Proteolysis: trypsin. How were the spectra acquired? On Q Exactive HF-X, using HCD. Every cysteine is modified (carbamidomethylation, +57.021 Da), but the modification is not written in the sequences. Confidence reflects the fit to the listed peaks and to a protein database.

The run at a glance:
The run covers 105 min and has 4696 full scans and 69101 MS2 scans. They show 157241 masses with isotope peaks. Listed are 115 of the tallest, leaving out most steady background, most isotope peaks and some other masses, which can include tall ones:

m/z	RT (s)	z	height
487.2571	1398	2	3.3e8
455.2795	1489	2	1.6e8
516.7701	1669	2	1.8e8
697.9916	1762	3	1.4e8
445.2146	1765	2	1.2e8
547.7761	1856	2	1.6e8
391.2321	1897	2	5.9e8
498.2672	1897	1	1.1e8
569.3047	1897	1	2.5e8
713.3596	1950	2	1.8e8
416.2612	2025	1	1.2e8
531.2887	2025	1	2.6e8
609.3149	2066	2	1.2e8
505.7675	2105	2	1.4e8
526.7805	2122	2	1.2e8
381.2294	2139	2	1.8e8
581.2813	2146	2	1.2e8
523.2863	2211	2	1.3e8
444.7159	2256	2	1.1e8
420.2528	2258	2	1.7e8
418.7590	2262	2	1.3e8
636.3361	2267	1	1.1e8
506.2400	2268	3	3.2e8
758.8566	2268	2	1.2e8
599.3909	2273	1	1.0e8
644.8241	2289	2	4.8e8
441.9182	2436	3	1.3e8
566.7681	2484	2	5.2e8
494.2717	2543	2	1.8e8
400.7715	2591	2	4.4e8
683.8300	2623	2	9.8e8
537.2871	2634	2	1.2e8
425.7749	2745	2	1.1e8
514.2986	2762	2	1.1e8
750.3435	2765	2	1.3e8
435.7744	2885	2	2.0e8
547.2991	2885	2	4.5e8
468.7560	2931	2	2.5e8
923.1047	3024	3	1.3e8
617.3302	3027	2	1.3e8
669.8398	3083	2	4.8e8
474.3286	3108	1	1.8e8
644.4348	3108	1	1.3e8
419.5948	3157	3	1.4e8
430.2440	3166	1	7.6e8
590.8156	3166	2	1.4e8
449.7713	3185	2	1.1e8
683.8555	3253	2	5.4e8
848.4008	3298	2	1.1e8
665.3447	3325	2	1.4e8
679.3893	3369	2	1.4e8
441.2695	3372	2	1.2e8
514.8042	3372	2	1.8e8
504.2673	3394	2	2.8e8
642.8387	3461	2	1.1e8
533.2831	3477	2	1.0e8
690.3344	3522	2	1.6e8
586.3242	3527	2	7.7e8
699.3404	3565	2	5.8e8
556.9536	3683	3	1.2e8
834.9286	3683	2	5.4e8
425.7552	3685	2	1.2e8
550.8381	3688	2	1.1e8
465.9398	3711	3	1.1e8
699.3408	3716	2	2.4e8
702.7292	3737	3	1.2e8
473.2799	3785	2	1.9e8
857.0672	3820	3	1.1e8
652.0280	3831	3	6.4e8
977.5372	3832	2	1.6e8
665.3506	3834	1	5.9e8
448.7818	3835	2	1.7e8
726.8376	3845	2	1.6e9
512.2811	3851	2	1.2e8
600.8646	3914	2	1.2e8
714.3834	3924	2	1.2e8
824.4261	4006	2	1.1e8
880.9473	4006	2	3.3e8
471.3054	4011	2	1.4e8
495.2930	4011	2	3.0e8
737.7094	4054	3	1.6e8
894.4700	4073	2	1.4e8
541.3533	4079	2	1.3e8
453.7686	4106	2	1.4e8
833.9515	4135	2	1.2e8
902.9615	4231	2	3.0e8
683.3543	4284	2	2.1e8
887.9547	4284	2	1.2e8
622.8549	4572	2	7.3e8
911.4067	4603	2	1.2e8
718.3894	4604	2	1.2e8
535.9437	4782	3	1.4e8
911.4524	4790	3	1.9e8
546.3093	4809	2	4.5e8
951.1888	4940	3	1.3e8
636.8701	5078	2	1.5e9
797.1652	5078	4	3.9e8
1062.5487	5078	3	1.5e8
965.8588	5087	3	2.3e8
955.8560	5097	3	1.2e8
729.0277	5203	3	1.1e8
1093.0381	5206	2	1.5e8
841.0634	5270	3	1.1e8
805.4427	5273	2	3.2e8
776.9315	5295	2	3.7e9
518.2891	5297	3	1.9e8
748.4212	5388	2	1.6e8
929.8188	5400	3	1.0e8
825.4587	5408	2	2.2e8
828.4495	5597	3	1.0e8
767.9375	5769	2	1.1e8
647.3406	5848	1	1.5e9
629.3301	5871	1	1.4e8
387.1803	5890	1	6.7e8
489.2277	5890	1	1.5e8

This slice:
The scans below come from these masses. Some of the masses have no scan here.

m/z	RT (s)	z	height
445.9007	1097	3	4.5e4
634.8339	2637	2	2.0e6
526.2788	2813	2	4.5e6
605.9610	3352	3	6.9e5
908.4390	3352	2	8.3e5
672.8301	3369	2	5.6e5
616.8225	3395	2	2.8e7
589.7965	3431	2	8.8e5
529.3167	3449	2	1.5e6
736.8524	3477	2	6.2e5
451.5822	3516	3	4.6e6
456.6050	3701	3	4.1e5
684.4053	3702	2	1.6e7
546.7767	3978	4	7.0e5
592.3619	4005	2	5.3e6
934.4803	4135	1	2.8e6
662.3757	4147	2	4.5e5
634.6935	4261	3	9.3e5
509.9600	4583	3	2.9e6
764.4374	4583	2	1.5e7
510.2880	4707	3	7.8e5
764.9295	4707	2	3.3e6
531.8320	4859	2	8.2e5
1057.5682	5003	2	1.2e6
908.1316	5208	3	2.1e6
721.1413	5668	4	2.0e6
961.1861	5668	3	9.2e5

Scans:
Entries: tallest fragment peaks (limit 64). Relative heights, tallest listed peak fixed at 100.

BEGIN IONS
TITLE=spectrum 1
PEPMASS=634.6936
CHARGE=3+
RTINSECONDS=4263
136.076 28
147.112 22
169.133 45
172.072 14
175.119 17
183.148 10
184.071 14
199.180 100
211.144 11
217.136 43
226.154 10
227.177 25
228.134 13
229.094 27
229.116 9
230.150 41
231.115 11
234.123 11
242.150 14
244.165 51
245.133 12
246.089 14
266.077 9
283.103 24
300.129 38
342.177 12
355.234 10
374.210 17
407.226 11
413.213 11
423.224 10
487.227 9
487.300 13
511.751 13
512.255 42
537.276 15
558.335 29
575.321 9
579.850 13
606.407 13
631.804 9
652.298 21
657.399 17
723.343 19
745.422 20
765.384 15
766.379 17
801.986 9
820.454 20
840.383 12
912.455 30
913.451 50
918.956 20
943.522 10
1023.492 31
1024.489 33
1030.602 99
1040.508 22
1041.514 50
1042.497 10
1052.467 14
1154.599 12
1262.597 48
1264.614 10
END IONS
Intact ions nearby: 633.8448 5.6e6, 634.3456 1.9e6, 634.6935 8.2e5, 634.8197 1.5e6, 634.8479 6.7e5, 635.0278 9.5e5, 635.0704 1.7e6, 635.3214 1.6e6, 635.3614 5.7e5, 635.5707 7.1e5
Possible sequences:
* NGQIVMTKPLYVALAQR	0.99
Peak assignments:
ion	m/z
Y immonium	136.076
b2	172.072
y1	175.119
b3-NH3	283.103
b3	300.129
internal VALA	355.234
y3	374.210
b4	413.213
y4	487.300
y5	558.335
y10^2	579.850
y6	657.399
y13^2	745.422
y14^2	801.986
y7	820.454
y9	1030.602

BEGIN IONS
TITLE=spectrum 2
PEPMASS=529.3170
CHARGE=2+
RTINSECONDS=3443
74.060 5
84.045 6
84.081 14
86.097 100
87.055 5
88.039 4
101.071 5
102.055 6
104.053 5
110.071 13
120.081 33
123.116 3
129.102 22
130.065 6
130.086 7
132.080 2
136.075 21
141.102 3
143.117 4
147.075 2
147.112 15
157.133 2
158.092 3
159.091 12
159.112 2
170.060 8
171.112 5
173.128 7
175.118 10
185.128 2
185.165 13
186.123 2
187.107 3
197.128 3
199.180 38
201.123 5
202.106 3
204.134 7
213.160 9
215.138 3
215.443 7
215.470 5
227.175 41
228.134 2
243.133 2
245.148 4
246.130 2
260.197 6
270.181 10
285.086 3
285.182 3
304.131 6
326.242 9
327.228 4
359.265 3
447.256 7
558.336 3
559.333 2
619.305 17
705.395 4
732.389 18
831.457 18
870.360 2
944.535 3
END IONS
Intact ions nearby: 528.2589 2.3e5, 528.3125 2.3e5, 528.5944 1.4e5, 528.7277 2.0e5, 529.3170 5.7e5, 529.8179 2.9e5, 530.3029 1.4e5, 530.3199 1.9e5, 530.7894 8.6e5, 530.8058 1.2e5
Possible sequences:
* ILVLGDSGVGK	0.95
Peak assignments:
ion	m/z
K-NH3 immonium	84.081
L/I immonium	86.097
D immonium	88.039
y1-H2O	129.102
y1-NH3	130.086
internal LG-CO	143.117
y1	147.112
internal LG	171.112
internal LV-CO	185.165
y2-H2O	186.123
y2-NH3	187.107
a2	199.180
y2	204.134
internal LV	213.160
b2	227.175
internal VLG	270.181
b3	326.242
y5	447.256
y7	619.305
y8	732.389
y9	831.457
y10	944.535

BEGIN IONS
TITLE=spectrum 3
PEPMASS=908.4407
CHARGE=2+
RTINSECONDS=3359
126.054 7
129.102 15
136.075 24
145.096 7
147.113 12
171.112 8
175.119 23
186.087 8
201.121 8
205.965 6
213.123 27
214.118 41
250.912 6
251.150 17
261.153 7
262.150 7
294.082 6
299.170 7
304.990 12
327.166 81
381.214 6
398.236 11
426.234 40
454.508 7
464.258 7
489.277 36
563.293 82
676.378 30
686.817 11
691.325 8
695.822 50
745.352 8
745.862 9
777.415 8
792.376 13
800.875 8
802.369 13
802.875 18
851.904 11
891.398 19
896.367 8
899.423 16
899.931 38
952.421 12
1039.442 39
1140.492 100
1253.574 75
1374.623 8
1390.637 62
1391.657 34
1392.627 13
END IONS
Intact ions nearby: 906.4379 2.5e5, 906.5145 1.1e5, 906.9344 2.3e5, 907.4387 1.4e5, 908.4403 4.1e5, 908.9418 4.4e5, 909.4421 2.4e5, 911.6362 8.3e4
Possible sequences:
* (+42.01)-AVNVHLTSCTSDNLSR	0.99
Peak assignments:
ion	m/z
y1	175.119
internal LS	201.121
b2	213.123
internal VN	214.118
internal HL	251.150
y2	262.150
a3	299.170
b3	327.166
a4	398.236
b4	426.234
internal NVHL	464.258
y4	489.277
b5	563.293
b6	676.378
y12-H2O^2	686.817
y6	691.325
y12^2	695.822
y13^2	745.352
b7	777.415
y7	792.376
y14^2	802.369
y14^2 iso1	802.875
y15^2	851.904
prec-H2O^2	899.423
prec-NH3^2	899.931
y8	952.421
y9	1039.442
y10	1140.492
y11	1253.574
y12	1390.637

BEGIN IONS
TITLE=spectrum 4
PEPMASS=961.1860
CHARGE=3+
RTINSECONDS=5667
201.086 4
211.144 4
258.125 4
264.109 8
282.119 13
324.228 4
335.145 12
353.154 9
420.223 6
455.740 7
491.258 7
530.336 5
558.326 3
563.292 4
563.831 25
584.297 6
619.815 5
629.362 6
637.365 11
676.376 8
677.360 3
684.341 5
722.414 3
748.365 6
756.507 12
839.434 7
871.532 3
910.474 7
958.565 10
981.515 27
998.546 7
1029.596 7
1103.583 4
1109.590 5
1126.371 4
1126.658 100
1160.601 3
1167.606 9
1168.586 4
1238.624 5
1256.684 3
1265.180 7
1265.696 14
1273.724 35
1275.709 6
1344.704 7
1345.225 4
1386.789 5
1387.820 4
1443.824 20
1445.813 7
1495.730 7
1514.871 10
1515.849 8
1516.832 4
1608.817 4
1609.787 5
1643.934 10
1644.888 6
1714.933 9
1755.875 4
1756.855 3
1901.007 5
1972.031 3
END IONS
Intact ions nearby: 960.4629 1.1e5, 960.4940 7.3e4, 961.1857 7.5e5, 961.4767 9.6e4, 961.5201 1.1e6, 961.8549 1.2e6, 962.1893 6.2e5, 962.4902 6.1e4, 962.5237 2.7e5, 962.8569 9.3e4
Possible sequences:
* GHSAPILYAAWAEAGLFPASDLLNLRK	0.99
Peak assignments:
ion	m/z
internal AE	201.086
internal PI	211.144
b3-H2O	264.109
b3	282.119
internal PIL	324.228
b4-H2O	335.145
b4	353.154
b8^2	420.223
b9^2	455.740
b10^2	491.258
y4	530.336
internal PILYA	558.326
b6	563.292
y10^2	563.831
b11^2	584.297
b12^2	619.815
internal PILYAA	629.362
y11^2	637.365
b7	676.376
b13^2	684.341
y13^2	722.414
b15^2	748.365
y6	756.507
b8	839.434
y7	871.532
b9	910.474
y8	958.565
b10	981.515
y9	1029.596
y20^2	1103.583
y10	1126.658
b11	1167.606
b12	1238.624
y11-NH3	1256.684
y23^2	1265.180
y11	1273.724
y12	1386.789
y13	1443.824
b15	1495.730
y14	1514.871
b16	1608.817
y16	1714.933
b17	1755.875
y17	1901.007
y18	1972.031

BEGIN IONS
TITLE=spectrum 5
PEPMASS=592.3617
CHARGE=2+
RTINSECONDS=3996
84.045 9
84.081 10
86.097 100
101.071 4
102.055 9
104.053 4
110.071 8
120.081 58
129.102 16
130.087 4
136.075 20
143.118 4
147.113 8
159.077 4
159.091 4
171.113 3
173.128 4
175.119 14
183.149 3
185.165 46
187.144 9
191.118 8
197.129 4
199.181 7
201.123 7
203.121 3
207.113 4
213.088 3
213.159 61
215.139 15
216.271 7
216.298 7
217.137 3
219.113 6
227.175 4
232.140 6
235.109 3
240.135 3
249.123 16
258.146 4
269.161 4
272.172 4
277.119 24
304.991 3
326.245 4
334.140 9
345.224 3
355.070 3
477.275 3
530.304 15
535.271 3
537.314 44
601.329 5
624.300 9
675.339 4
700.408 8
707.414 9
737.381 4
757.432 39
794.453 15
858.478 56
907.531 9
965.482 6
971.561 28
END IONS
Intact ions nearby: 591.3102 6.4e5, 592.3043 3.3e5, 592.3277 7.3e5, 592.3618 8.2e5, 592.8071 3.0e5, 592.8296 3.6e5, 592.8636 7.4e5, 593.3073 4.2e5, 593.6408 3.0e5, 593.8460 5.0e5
Possible sequences:
* VLITGGLGQLGR	0.99
Peak assignments:
ion	m/z
Q-NH3 immonium	84.045
L/I immonium	86.097
Q immonium	101.071
internal GL-CO	143.118
internal TG	159.077
internal GL	171.113
y1	175.119
a2	185.165
internal IT-CO	187.144
internal IT-H2O	197.129
internal LI-CO	199.181
b2	213.159
internal IT	215.139
internal LI	227.175
y2	232.140
b3	326.245
y3	345.224
y10-H2O^2	477.275
y5	530.304
y7	700.408
y8	757.432
y9	858.478
y10	971.561

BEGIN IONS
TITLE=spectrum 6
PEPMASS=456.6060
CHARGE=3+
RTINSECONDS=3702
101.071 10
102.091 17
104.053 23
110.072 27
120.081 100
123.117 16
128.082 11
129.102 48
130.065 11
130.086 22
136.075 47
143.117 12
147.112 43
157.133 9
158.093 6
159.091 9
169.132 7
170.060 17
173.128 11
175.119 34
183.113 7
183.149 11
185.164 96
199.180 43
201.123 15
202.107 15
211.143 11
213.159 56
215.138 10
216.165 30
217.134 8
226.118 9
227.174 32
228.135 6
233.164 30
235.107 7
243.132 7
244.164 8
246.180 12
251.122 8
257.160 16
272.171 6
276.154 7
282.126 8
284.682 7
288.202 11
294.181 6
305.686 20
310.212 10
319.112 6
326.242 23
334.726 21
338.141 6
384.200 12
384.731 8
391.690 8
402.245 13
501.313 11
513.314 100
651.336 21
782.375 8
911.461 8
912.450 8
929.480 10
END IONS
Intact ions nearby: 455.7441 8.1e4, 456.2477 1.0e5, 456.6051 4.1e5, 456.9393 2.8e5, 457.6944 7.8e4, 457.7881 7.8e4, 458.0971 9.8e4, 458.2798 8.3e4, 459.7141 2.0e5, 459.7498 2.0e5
Possible sequences:
* LVIISNNTPQLR	0.99
Peak assignments:
ion	m/z
Q immonium	101.071
y1-NH3	158.093
y1	175.119
a2	185.164
b2	213.159
y4^2	257.160
y2	288.202
b3	326.242
y4	513.314
y8-H2O	911.461
y8-NH3	912.450
y8	929.480

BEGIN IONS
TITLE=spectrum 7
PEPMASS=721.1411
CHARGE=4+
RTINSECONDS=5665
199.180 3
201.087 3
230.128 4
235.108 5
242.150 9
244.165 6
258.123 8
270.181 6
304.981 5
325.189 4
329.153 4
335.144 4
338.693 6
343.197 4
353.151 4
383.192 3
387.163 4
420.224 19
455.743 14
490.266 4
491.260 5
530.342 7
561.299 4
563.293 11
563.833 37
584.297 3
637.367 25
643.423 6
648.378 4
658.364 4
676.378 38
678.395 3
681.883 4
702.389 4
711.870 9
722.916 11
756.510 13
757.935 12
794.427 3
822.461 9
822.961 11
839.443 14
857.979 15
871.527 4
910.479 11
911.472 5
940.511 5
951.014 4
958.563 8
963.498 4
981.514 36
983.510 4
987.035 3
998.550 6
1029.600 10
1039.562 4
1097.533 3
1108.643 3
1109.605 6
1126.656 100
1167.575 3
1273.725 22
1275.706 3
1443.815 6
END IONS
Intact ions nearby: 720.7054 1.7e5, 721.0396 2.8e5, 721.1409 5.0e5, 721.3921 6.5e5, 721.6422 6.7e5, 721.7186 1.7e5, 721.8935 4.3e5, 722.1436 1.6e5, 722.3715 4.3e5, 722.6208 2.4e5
The same neutral mass as scan 4, in a different charge state and at about the same time. Shared peaks include scan 4's y7, y8, y9, y10, y10^2, y11, y11^2 and y13.
Possible sequences:
* GHSAPILYAAWAEAGLFPASDLLNLRK	0.99
Peak assignments:
ion	m/z
internal AE	201.087
internal AW-CO	230.128
internal YA	235.108
internal AGL	242.150
internal AW	258.123
b4-H2O	335.144
b7^2	338.693
b4	353.151
internal WAE	387.163
b8^2	420.224
b9^2	455.743
b10^2	491.260
y4	530.342
b6	563.293
y10^2	563.833
b11^2	584.297
y11^2	637.367
y5	643.423
a7	648.378
b7-H2O	658.364
b7	676.378
y6	756.510
y14^2	757.935
y15^2	822.461
y15^2 iso1	822.961
b8	839.443
y16^2	857.979
y7	871.527
b9	910.479
y17^2	951.014
y8	958.563
b10-H2O	963.498
b10	981.514
y9	1029.600
y10-H2O	1108.643
y10	1126.656
b11	1167.575
y11	1273.725
y13	1443.815

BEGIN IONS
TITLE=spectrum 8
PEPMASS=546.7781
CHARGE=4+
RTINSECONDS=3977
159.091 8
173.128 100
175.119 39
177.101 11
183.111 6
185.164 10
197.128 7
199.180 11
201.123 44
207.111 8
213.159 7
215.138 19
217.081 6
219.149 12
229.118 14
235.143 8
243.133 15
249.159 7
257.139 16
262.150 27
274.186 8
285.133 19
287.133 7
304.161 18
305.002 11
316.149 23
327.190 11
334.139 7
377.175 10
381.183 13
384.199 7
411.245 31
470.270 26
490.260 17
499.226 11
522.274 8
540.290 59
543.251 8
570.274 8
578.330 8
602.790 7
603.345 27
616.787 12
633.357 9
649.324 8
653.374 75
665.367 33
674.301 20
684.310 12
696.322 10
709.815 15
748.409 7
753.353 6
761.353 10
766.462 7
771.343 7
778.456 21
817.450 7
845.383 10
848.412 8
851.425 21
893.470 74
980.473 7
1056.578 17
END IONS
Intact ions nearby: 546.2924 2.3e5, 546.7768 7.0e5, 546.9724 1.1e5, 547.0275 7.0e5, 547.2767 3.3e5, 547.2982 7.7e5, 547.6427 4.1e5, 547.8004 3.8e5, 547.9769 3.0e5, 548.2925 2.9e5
Possible sequences:
* HFVDANSGKEFDAIIEHVR	0.99
Peak assignments:
ion	m/z
y1	175.119
a2	257.139
y2	274.186
b2	285.133
y5^2	327.190
b6-NH3^2	334.139
b7-H2O^2	377.175
b3	384.199
y3	411.245
b4	499.226
y4-H2O	522.274
y4	540.290
b10^2	543.251
b5	570.274
b11^2	616.787
y5	653.374
b12^2	674.301
b6	684.310
b13^2	709.815
y6	766.462
b7	771.343

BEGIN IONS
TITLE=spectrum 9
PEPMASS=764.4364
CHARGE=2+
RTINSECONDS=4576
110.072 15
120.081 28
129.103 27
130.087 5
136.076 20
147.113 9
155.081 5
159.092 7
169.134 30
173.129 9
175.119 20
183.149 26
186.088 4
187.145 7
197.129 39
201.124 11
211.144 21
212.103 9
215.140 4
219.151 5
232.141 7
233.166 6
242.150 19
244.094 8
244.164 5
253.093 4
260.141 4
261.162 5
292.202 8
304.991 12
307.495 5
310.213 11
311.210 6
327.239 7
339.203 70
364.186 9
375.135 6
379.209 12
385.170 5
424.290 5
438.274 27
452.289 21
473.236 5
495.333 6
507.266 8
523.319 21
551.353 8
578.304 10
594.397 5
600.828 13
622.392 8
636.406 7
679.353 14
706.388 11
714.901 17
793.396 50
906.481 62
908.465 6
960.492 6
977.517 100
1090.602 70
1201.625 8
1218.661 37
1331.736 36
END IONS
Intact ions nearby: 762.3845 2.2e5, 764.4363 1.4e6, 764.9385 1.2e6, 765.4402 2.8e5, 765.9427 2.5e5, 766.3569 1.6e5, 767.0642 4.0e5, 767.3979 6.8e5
Possible sequences:
* VPLQLAINTAQFGR	0.99
Peak assignments:
ion	m/z
F immonium	120.081
a2	169.134
y1	175.119
internal PL-CO	183.149
b2	197.129
internal PL	211.144
y2	232.141
internal LQ	242.150
b3-H2O	292.202
b3	310.213
internal PLQ	339.203
y3	379.209
b4	438.274
internal PLQL	452.289
y4	507.266
b5	551.353
y5	578.304
a6	594.397
y11-H2O^2	600.828
b6	622.392
internal PLQLAI	636.406
y6	679.353
y13-NH3^2	706.388
y13^2	714.901
y7	793.396
y8	906.481
y9-NH3	960.492
y9	977.517
y10	1090.602
y11-NH3	1201.625
y11	1218.661
y12	1331.736

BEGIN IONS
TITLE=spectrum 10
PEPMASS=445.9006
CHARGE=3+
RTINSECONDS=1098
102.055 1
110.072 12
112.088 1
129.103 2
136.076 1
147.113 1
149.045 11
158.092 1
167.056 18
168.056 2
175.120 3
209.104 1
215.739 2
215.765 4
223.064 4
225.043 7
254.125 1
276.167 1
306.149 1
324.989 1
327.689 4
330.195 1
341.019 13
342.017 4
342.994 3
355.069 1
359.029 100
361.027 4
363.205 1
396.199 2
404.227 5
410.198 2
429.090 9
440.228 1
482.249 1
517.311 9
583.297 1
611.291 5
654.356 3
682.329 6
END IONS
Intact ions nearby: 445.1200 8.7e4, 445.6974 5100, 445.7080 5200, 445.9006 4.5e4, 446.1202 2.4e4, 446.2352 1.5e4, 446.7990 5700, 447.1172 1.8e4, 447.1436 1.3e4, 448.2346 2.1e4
Possible sequences:
* NRPNEAHLQTR	0.99
Peak assignments:
ion	m/z
E immonium	102.055
H immonium	110.072
R-NH3 immonium	112.088
y1-NH3	158.092
y1	175.120
b2-NH3	254.125
y2	276.167
b5^2	306.149
y5^2	327.689
y6^2	363.205
y3	404.227
b7^2	410.198
prec-NH3^3	440.228
b4	482.249
y4	517.311
a5	583.297
b5	611.291
b6	682.329

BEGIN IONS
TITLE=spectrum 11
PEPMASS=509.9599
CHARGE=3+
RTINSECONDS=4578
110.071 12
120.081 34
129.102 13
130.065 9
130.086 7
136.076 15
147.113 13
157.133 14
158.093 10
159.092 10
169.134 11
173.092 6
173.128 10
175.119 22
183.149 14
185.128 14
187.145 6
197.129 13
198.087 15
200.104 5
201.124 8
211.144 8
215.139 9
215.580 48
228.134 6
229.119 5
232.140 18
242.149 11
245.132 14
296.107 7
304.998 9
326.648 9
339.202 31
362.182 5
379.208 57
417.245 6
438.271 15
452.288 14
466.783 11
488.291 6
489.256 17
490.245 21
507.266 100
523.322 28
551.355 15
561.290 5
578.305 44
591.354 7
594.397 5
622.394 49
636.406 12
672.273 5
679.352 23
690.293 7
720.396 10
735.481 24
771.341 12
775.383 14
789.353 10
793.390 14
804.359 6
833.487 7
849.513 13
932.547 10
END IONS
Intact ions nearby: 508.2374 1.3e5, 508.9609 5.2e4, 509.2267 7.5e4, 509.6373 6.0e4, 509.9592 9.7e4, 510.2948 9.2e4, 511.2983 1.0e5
Same neutral mass as scan 9, in a different charge state and at about the same time. The peaks in common include scan 9's b6, y1, y2, y3, y4, y5, y6 and y7.
Possible sequences:
* VPLQLAINTAQFGR	0.99
Peak assignments:
ion	m/z
F immonium	120.081
internal LA-CO	157.133
y1-NH3	158.093
a2	169.134
internal TA	173.092
y1	175.119
internal PL-CO	183.149
internal LA	185.128
b2	197.129
internal AQ	200.104
internal PL	211.144
internal IN	228.134
y2	232.140
internal LQ	242.149
internal PLQ	339.202
y3-NH3	362.182
y3	379.208
b4	438.271
internal PLQL	452.288
y9^2	489.256
y4-NH3	490.245
y4	507.266
internal PLQLA	523.322
b5	551.355
y5	578.305
a6	594.397
b6	622.394
internal PLQLAI	636.406
y6	679.352
b7	735.481
y7-H2O	775.383
y7	793.390
b8	849.513
b9-H2O	932.547

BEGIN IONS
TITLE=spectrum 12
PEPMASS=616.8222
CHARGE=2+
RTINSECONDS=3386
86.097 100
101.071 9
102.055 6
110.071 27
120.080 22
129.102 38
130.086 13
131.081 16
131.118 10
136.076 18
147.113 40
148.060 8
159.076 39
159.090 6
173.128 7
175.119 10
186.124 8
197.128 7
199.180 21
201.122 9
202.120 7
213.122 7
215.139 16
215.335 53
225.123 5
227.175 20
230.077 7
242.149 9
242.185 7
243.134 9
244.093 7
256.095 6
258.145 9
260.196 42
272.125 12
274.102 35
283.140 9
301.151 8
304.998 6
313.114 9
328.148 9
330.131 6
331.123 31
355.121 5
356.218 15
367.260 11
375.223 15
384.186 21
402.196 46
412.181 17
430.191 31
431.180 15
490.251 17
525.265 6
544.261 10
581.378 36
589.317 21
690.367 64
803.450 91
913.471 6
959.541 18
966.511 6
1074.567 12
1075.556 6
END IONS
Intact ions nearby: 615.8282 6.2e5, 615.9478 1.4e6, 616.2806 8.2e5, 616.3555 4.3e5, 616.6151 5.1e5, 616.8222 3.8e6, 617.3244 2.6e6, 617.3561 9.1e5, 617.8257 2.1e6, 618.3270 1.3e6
Possible sequences: unknown

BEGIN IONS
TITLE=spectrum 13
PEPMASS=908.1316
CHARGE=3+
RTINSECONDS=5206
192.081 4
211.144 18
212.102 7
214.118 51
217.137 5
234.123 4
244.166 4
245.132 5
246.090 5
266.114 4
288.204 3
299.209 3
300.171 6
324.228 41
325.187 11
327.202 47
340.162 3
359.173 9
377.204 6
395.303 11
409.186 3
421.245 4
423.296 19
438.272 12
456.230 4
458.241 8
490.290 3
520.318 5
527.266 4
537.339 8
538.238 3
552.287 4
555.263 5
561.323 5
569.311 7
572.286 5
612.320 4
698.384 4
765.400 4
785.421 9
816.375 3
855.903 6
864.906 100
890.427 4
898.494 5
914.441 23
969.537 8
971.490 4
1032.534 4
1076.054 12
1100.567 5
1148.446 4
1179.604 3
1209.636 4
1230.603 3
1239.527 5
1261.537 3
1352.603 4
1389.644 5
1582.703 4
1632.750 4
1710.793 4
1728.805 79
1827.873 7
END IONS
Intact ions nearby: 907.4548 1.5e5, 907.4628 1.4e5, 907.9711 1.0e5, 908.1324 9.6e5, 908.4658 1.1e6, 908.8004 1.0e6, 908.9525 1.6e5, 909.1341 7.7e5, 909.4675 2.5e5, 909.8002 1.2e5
Possible sequences:
* NVIMNPILVPGGGACEMALSHALTEK	0.99
Peak assignments:
ion	m/z
internal PI	211.144
internal NP	212.102
b2	214.118
internal IM-CO	217.137
internal IM	245.132
internal MN	246.090
a3	299.209
internal PIL	324.228
internal NPI	325.187
b3	327.202
internal PGGGA	340.162
internal IMN	359.173
y3	377.204
internal PILV	423.296
internal NPIL	438.272
internal IMNP	456.230
b4	458.241
y4	490.290
b5-NH3	555.263
y5	561.323
b5	572.286
y6	698.384
b7-NH3	765.400
y7	785.421
y16^2	816.375
y17-H2O^2	855.903
y17^2	864.906
y8	898.494
y18^2	914.441
y9	969.537
y21^2	1076.054
y10	1100.567
y12	1389.644
y17-H2O	1710.793
y17	1728.805
y18	1827.873

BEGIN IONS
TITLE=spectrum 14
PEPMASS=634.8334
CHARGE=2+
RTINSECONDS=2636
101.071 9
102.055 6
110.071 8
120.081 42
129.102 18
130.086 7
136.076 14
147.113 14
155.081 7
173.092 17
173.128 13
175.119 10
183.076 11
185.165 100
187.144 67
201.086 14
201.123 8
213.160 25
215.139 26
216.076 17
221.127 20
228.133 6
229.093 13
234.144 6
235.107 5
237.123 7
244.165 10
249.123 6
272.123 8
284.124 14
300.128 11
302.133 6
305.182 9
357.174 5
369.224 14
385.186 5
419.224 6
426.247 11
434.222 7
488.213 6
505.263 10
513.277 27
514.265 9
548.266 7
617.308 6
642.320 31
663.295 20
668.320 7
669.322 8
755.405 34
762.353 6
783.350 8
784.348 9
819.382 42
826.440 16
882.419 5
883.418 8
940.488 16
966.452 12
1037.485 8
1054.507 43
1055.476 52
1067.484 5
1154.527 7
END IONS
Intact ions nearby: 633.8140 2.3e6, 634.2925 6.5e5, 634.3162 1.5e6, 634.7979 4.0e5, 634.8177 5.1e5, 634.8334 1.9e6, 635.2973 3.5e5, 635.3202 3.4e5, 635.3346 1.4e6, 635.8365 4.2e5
Possible sequences:
* TLNNALESGPPR	0.99
Peak assignments:
ion	m/z
E immonium	102.055
y1	175.119
a2	187.144
b2	215.139
internal NNA	300.128
y3	369.224
y4	426.247
y5	513.277
b5	514.265
y6	642.320
y7	755.405
y8	826.440
b9-H2O	882.419
b9-NH3	883.418
y9	940.488
y10-NH3	1037.485

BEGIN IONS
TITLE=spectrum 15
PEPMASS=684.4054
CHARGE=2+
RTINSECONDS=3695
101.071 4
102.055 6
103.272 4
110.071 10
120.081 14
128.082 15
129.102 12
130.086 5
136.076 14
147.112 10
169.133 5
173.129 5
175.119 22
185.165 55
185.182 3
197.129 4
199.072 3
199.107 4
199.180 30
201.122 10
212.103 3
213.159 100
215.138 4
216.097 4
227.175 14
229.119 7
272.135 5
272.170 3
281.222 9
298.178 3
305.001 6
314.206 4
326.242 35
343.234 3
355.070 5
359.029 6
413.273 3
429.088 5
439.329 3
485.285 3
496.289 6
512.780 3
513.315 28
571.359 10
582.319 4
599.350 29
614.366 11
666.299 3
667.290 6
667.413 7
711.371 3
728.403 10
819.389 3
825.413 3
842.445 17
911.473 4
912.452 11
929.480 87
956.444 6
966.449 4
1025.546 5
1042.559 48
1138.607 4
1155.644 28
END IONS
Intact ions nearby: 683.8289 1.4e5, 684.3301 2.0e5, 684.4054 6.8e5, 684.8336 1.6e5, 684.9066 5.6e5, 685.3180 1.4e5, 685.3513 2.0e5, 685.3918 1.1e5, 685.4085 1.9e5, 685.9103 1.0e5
Same neutral mass as scan 6, in a different charge state and at about the same time. Recurring here: that scan's b2, b3, y1, y4 and y8.
Possible sequences:
* LVIISNNTPQLR	0.99
Peak assignments:
ion	m/z
Q immonium	101.071
internal IS-CO	173.129
y1	175.119
a2	185.165
internal TP	199.107
internal II-CO	199.180
internal IS	201.122
b2	213.159
internal NT	216.097
internal II	227.175
internal IIS	314.206
b3	326.242
internal VIIS	413.273
b4	439.329
y4-NH3	496.289
y9-H2O^2	512.780
y4	513.315
y5	614.366
y6-NH3	711.371
y6	728.403
y7-NH3	825.413
y7	842.445
y8-H2O	911.473
y8-NH3	912.452
y8	929.480
y9-NH3	1025.546
y9	1042.559
y10-NH3	1138.607
y10	1155.644

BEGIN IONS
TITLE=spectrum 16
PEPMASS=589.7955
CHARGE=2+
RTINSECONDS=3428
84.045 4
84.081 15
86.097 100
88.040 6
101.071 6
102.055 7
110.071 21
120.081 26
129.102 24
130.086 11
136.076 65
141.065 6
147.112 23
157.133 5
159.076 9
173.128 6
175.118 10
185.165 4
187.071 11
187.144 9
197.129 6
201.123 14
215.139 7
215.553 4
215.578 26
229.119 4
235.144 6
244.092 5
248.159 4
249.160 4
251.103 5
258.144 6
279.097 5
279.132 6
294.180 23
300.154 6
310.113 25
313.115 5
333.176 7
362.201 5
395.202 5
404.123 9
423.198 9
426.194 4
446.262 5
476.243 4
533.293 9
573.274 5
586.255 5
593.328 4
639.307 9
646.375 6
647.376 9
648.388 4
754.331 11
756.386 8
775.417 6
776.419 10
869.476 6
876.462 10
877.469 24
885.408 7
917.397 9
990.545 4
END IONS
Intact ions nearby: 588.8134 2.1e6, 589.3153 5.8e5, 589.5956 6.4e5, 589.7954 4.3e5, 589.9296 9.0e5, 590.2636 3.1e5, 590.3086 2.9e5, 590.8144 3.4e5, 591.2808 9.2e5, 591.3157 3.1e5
Possible sequences:
* DGHIYLADFK	0.70
Peak assignments:
ion	m/z
K-NH3 immonium	84.081
L/I immonium	86.097
a1	88.040
H immonium	110.071
F immonium	120.081
y1-H2O	129.102
y1-NH3	130.086
Y immonium	136.076
y1	147.112
internal AD-CO	159.076
internal AD	187.071
y2	294.180
internal LAD	300.154
b3	310.113
a4	395.202
b4	423.198
b5	586.255
y5	593.328
y6	756.386
y7	869.476
b8	885.408

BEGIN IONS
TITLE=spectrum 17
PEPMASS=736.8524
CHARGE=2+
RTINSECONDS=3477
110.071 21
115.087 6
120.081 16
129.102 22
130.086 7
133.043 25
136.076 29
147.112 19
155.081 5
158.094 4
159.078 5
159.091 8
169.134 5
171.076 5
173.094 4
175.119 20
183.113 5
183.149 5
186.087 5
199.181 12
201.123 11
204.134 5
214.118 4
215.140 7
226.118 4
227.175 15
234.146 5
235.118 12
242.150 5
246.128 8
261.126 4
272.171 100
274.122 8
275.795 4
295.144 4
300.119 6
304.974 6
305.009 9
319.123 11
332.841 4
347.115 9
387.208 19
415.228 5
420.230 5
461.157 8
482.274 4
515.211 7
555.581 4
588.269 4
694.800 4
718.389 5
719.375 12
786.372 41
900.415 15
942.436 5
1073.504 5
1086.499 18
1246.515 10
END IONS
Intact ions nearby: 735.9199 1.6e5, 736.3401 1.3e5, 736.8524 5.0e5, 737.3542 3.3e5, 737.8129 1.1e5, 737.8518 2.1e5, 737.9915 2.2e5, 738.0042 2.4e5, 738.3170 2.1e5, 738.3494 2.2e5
Possible sequences: unknown

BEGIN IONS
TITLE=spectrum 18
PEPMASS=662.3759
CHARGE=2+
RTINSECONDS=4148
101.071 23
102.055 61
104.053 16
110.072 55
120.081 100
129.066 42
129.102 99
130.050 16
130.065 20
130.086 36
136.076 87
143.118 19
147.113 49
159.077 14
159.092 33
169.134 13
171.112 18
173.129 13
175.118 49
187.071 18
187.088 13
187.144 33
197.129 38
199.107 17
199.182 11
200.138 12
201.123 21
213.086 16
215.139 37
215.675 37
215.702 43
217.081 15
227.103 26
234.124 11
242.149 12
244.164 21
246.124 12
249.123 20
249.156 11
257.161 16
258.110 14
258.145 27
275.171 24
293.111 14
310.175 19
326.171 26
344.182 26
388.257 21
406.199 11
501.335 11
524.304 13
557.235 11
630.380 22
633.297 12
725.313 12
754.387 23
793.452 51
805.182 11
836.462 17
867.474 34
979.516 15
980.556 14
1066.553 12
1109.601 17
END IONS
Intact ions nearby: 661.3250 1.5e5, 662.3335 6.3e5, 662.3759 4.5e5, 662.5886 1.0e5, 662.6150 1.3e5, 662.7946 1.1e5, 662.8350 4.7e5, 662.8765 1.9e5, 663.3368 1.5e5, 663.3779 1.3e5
Possible sequences:
* LTEILTETIYK	0.99
Peak assignments:
ion	m/z
E immonium	102.055
y1-H2O	129.102
y1-NH3	130.086
Y immonium	136.076
y1	147.113
a2	187.144
b2-H2O	197.129
b2	215.139
y2	310.175
b3-H2O	326.171
b3	344.182
y4	524.304
y6	754.387
y7	867.474
y8	980.556
y9	1109.601
Further peaks fit a co-eluting peptide: AGESWYEIIQK [z=2] - b2 129.066, y2 275.171, y4 501.335, y5 630.380, y7 979.516, y8 1066.553

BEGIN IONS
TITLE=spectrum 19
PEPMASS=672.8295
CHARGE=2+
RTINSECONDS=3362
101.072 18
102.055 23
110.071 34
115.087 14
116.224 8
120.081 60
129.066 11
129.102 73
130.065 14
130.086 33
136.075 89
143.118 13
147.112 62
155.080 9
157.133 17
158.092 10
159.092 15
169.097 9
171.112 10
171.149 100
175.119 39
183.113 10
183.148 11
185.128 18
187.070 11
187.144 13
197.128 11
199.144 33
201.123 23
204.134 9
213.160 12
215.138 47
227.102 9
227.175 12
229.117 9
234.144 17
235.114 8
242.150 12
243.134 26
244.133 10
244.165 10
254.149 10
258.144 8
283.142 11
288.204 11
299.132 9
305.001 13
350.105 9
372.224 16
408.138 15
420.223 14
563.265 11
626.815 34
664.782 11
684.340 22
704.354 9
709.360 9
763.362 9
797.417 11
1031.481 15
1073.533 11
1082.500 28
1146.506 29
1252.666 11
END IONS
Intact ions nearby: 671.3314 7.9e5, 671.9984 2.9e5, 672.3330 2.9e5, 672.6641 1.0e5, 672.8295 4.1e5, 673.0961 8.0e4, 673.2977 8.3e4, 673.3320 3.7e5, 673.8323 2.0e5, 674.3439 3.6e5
Possible sequences:
* VVDSM(+15.99)ITYSWK	0.85
Peak assignments:
ion	m/z
y1-H2O	129.102
y1-NH3	130.086
Y immonium	136.075
y1	147.112
W immonium	159.092
a2	171.149
b2	199.144
y3	420.223
y5	684.340
y6	797.417
y8	1031.481
y9	1146.506

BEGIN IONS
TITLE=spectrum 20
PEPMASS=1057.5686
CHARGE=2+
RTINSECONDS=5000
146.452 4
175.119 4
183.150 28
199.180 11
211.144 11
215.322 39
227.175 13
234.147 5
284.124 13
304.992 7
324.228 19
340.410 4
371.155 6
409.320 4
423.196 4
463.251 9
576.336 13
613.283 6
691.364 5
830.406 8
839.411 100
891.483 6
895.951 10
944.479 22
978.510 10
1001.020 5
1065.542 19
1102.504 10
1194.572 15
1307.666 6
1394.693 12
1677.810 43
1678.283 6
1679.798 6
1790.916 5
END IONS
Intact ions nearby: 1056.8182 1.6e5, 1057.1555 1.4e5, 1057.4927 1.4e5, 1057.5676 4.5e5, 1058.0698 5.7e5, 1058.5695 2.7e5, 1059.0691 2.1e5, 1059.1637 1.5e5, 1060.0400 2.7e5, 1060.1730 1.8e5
Possible sequences:
* LLPLPGESLESSSLDLGATSK	0.99
Peak assignments:
ion	m/z
internal LP-CO	183.150
a2	199.180
internal LP	211.144
b2	227.175
y2	234.147
internal PGE	284.124
b3	324.228
internal PGES	371.155
y5	463.251
y6	576.336
internal PGESLE	613.283
y7	691.364
y17-H2O^2	830.406
y17^2	839.411
y9	891.483
y18^2	895.951
y19^2	944.479
y10	978.510
y20^2	1001.020
y11	1065.542
y12	1194.572
y13	1307.666
y14	1394.693
y17	1677.810
y18	1790.916

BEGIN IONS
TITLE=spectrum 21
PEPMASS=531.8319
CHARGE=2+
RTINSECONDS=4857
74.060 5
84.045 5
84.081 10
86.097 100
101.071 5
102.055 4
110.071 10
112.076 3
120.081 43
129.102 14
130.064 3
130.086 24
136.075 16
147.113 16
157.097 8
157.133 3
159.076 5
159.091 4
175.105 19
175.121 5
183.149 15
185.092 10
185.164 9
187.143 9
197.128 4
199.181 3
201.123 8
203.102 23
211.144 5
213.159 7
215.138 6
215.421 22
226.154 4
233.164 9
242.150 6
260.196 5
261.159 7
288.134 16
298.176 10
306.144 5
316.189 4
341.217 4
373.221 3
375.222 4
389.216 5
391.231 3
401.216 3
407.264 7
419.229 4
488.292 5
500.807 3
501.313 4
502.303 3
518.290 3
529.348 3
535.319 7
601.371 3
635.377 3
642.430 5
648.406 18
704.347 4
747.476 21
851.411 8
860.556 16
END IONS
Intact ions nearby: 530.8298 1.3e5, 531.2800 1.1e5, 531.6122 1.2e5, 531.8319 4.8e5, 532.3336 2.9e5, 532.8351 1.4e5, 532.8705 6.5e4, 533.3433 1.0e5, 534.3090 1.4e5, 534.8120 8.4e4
Possible sequences:
* TTIVLQFLK	0.99
Peak assignments:
ion	m/z
a1	74.060
Q-NH3 immonium	84.045
K-NH3 immonium	84.081
L/I immonium	86.097
Q immonium	101.071
F immonium	120.081
y1-H2O	129.102
y1-NH3	130.086
y1	147.113
a2	175.105
b2-H2O	185.092
internal IV-CO	185.164
internal TI-CO	187.143
internal TI-H2O	197.128
b2	203.102
internal IV	213.159
internal TI	215.138
internal FL-CO	233.164
internal LQ	242.150
y2	260.196
internal FL	261.159
b3-H2O	298.176
b3	316.189
internal VLQ	341.217
internal LQF	389.216
y3	407.264
internal LQFL	502.303
y4-NH3	518.290
y4	535.319
y5	648.406
y6	747.476
y7	860.556

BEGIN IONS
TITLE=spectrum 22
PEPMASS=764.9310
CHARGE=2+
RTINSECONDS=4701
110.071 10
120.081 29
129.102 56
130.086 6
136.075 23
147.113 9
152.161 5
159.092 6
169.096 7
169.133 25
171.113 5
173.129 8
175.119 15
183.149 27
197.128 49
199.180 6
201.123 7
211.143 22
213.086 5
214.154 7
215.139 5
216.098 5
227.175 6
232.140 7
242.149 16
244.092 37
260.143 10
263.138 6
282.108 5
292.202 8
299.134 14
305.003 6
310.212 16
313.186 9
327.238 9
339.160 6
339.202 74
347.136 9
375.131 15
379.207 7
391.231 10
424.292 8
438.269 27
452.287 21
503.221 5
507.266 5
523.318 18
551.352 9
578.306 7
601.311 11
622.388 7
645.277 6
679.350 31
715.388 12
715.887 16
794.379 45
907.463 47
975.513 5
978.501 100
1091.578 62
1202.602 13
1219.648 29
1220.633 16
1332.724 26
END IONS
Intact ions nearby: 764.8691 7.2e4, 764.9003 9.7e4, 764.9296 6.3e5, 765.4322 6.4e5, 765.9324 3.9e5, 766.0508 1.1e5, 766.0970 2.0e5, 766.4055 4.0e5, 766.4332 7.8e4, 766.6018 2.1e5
Relative to scan 9, the neutral mass is about 0.99 Da heavier. Shared peaks include that scan's b5, b6, y1, y2, y3, y4, y5 and y6. Moved by the same mass: scan 9's y7 to 794.379, y8 to 907.463, y9 to 978.501, y10 to 1091.578, y11 to 1219.648.
Possible sequences:
* VPLQLAIN(+0.98)TAQFGR	0.99
Peak assignments:
ion	m/z
F immonium	120.081
a2	169.133
y1	175.119
internal PL-CO	183.149
b2	197.128
internal PL	211.143
internal LQ-CO	214.154
y2	232.140
internal LQ	242.149
b3-H2O	292.202
b3	310.212
internal QLA	313.186
internal PLQ	339.202
y3	379.207
b4	438.269
internal PLQL	452.287
y4	507.266
b5	551.352
y5	578.306
y11-H2O^2	601.311
b6	622.388
y6	679.350
y13^2	715.388
y13^2 iso1	715.887
y7	794.379
y8	907.463
y9	978.501
y10	1091.578
y11-NH3	1202.602
y11	1219.648
y12	1332.724

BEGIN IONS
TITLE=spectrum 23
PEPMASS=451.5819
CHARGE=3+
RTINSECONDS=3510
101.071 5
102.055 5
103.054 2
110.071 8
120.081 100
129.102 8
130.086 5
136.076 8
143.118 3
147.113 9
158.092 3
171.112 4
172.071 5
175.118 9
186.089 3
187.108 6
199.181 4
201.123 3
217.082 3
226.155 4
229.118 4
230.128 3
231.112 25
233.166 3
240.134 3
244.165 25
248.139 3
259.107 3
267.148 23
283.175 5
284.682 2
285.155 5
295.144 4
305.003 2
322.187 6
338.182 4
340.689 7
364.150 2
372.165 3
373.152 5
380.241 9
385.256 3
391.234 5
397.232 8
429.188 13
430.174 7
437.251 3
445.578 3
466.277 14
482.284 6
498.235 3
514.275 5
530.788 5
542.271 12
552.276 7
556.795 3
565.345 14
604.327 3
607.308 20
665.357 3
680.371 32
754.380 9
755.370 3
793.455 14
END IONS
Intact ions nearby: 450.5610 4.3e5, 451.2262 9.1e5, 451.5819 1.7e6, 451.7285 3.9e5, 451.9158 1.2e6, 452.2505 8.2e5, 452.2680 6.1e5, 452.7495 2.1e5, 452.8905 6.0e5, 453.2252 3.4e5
Possible sequences: no peptide assigned

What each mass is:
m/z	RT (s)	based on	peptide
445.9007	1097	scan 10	NRPNEAHLQTR
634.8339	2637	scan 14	TLNNALESGPPR
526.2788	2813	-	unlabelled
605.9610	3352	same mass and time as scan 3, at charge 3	(+42.01)-AVNVHLTSCTSDNLSR
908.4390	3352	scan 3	(+42.01)-AVNVHLTSCTSDNLSR
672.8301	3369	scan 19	VVDSM(+15.99)ITYSWK
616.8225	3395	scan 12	unlabelled
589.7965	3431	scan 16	DGHIYLADFK (uncertain)
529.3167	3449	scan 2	ILVLGDSGVGK
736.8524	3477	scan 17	unlabelled
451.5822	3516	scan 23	unlabelled
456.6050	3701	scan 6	LVIISNNTPQLR
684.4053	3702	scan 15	LVIISNNTPQLR
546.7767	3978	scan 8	HFVDANSGKEFDAIIEHVR
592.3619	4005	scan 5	VLITGGLGQLGR
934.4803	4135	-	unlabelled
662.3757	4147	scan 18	LTEILTETIYK
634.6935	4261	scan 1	NGQIVMTKPLYVALAQR
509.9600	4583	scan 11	VPLQLAINTAQFGR
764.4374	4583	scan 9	VPLQLAINTAQFGR
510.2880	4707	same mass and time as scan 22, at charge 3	VPLQLAIN(+0.98)TAQFGR
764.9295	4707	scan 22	VPLQLAIN(+0.98)TAQFGR
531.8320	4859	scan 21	TTIVLQFLK
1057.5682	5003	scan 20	LLPLPGESLESSSLDLGATSK
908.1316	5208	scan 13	NVIMNPILVPGGGACEMALSHALTEK
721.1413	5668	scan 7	GHSAPILYAAWAEAGLFPASDLLNLRK
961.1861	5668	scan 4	GHSAPILYAAWAEAGLFPASDLLNLRK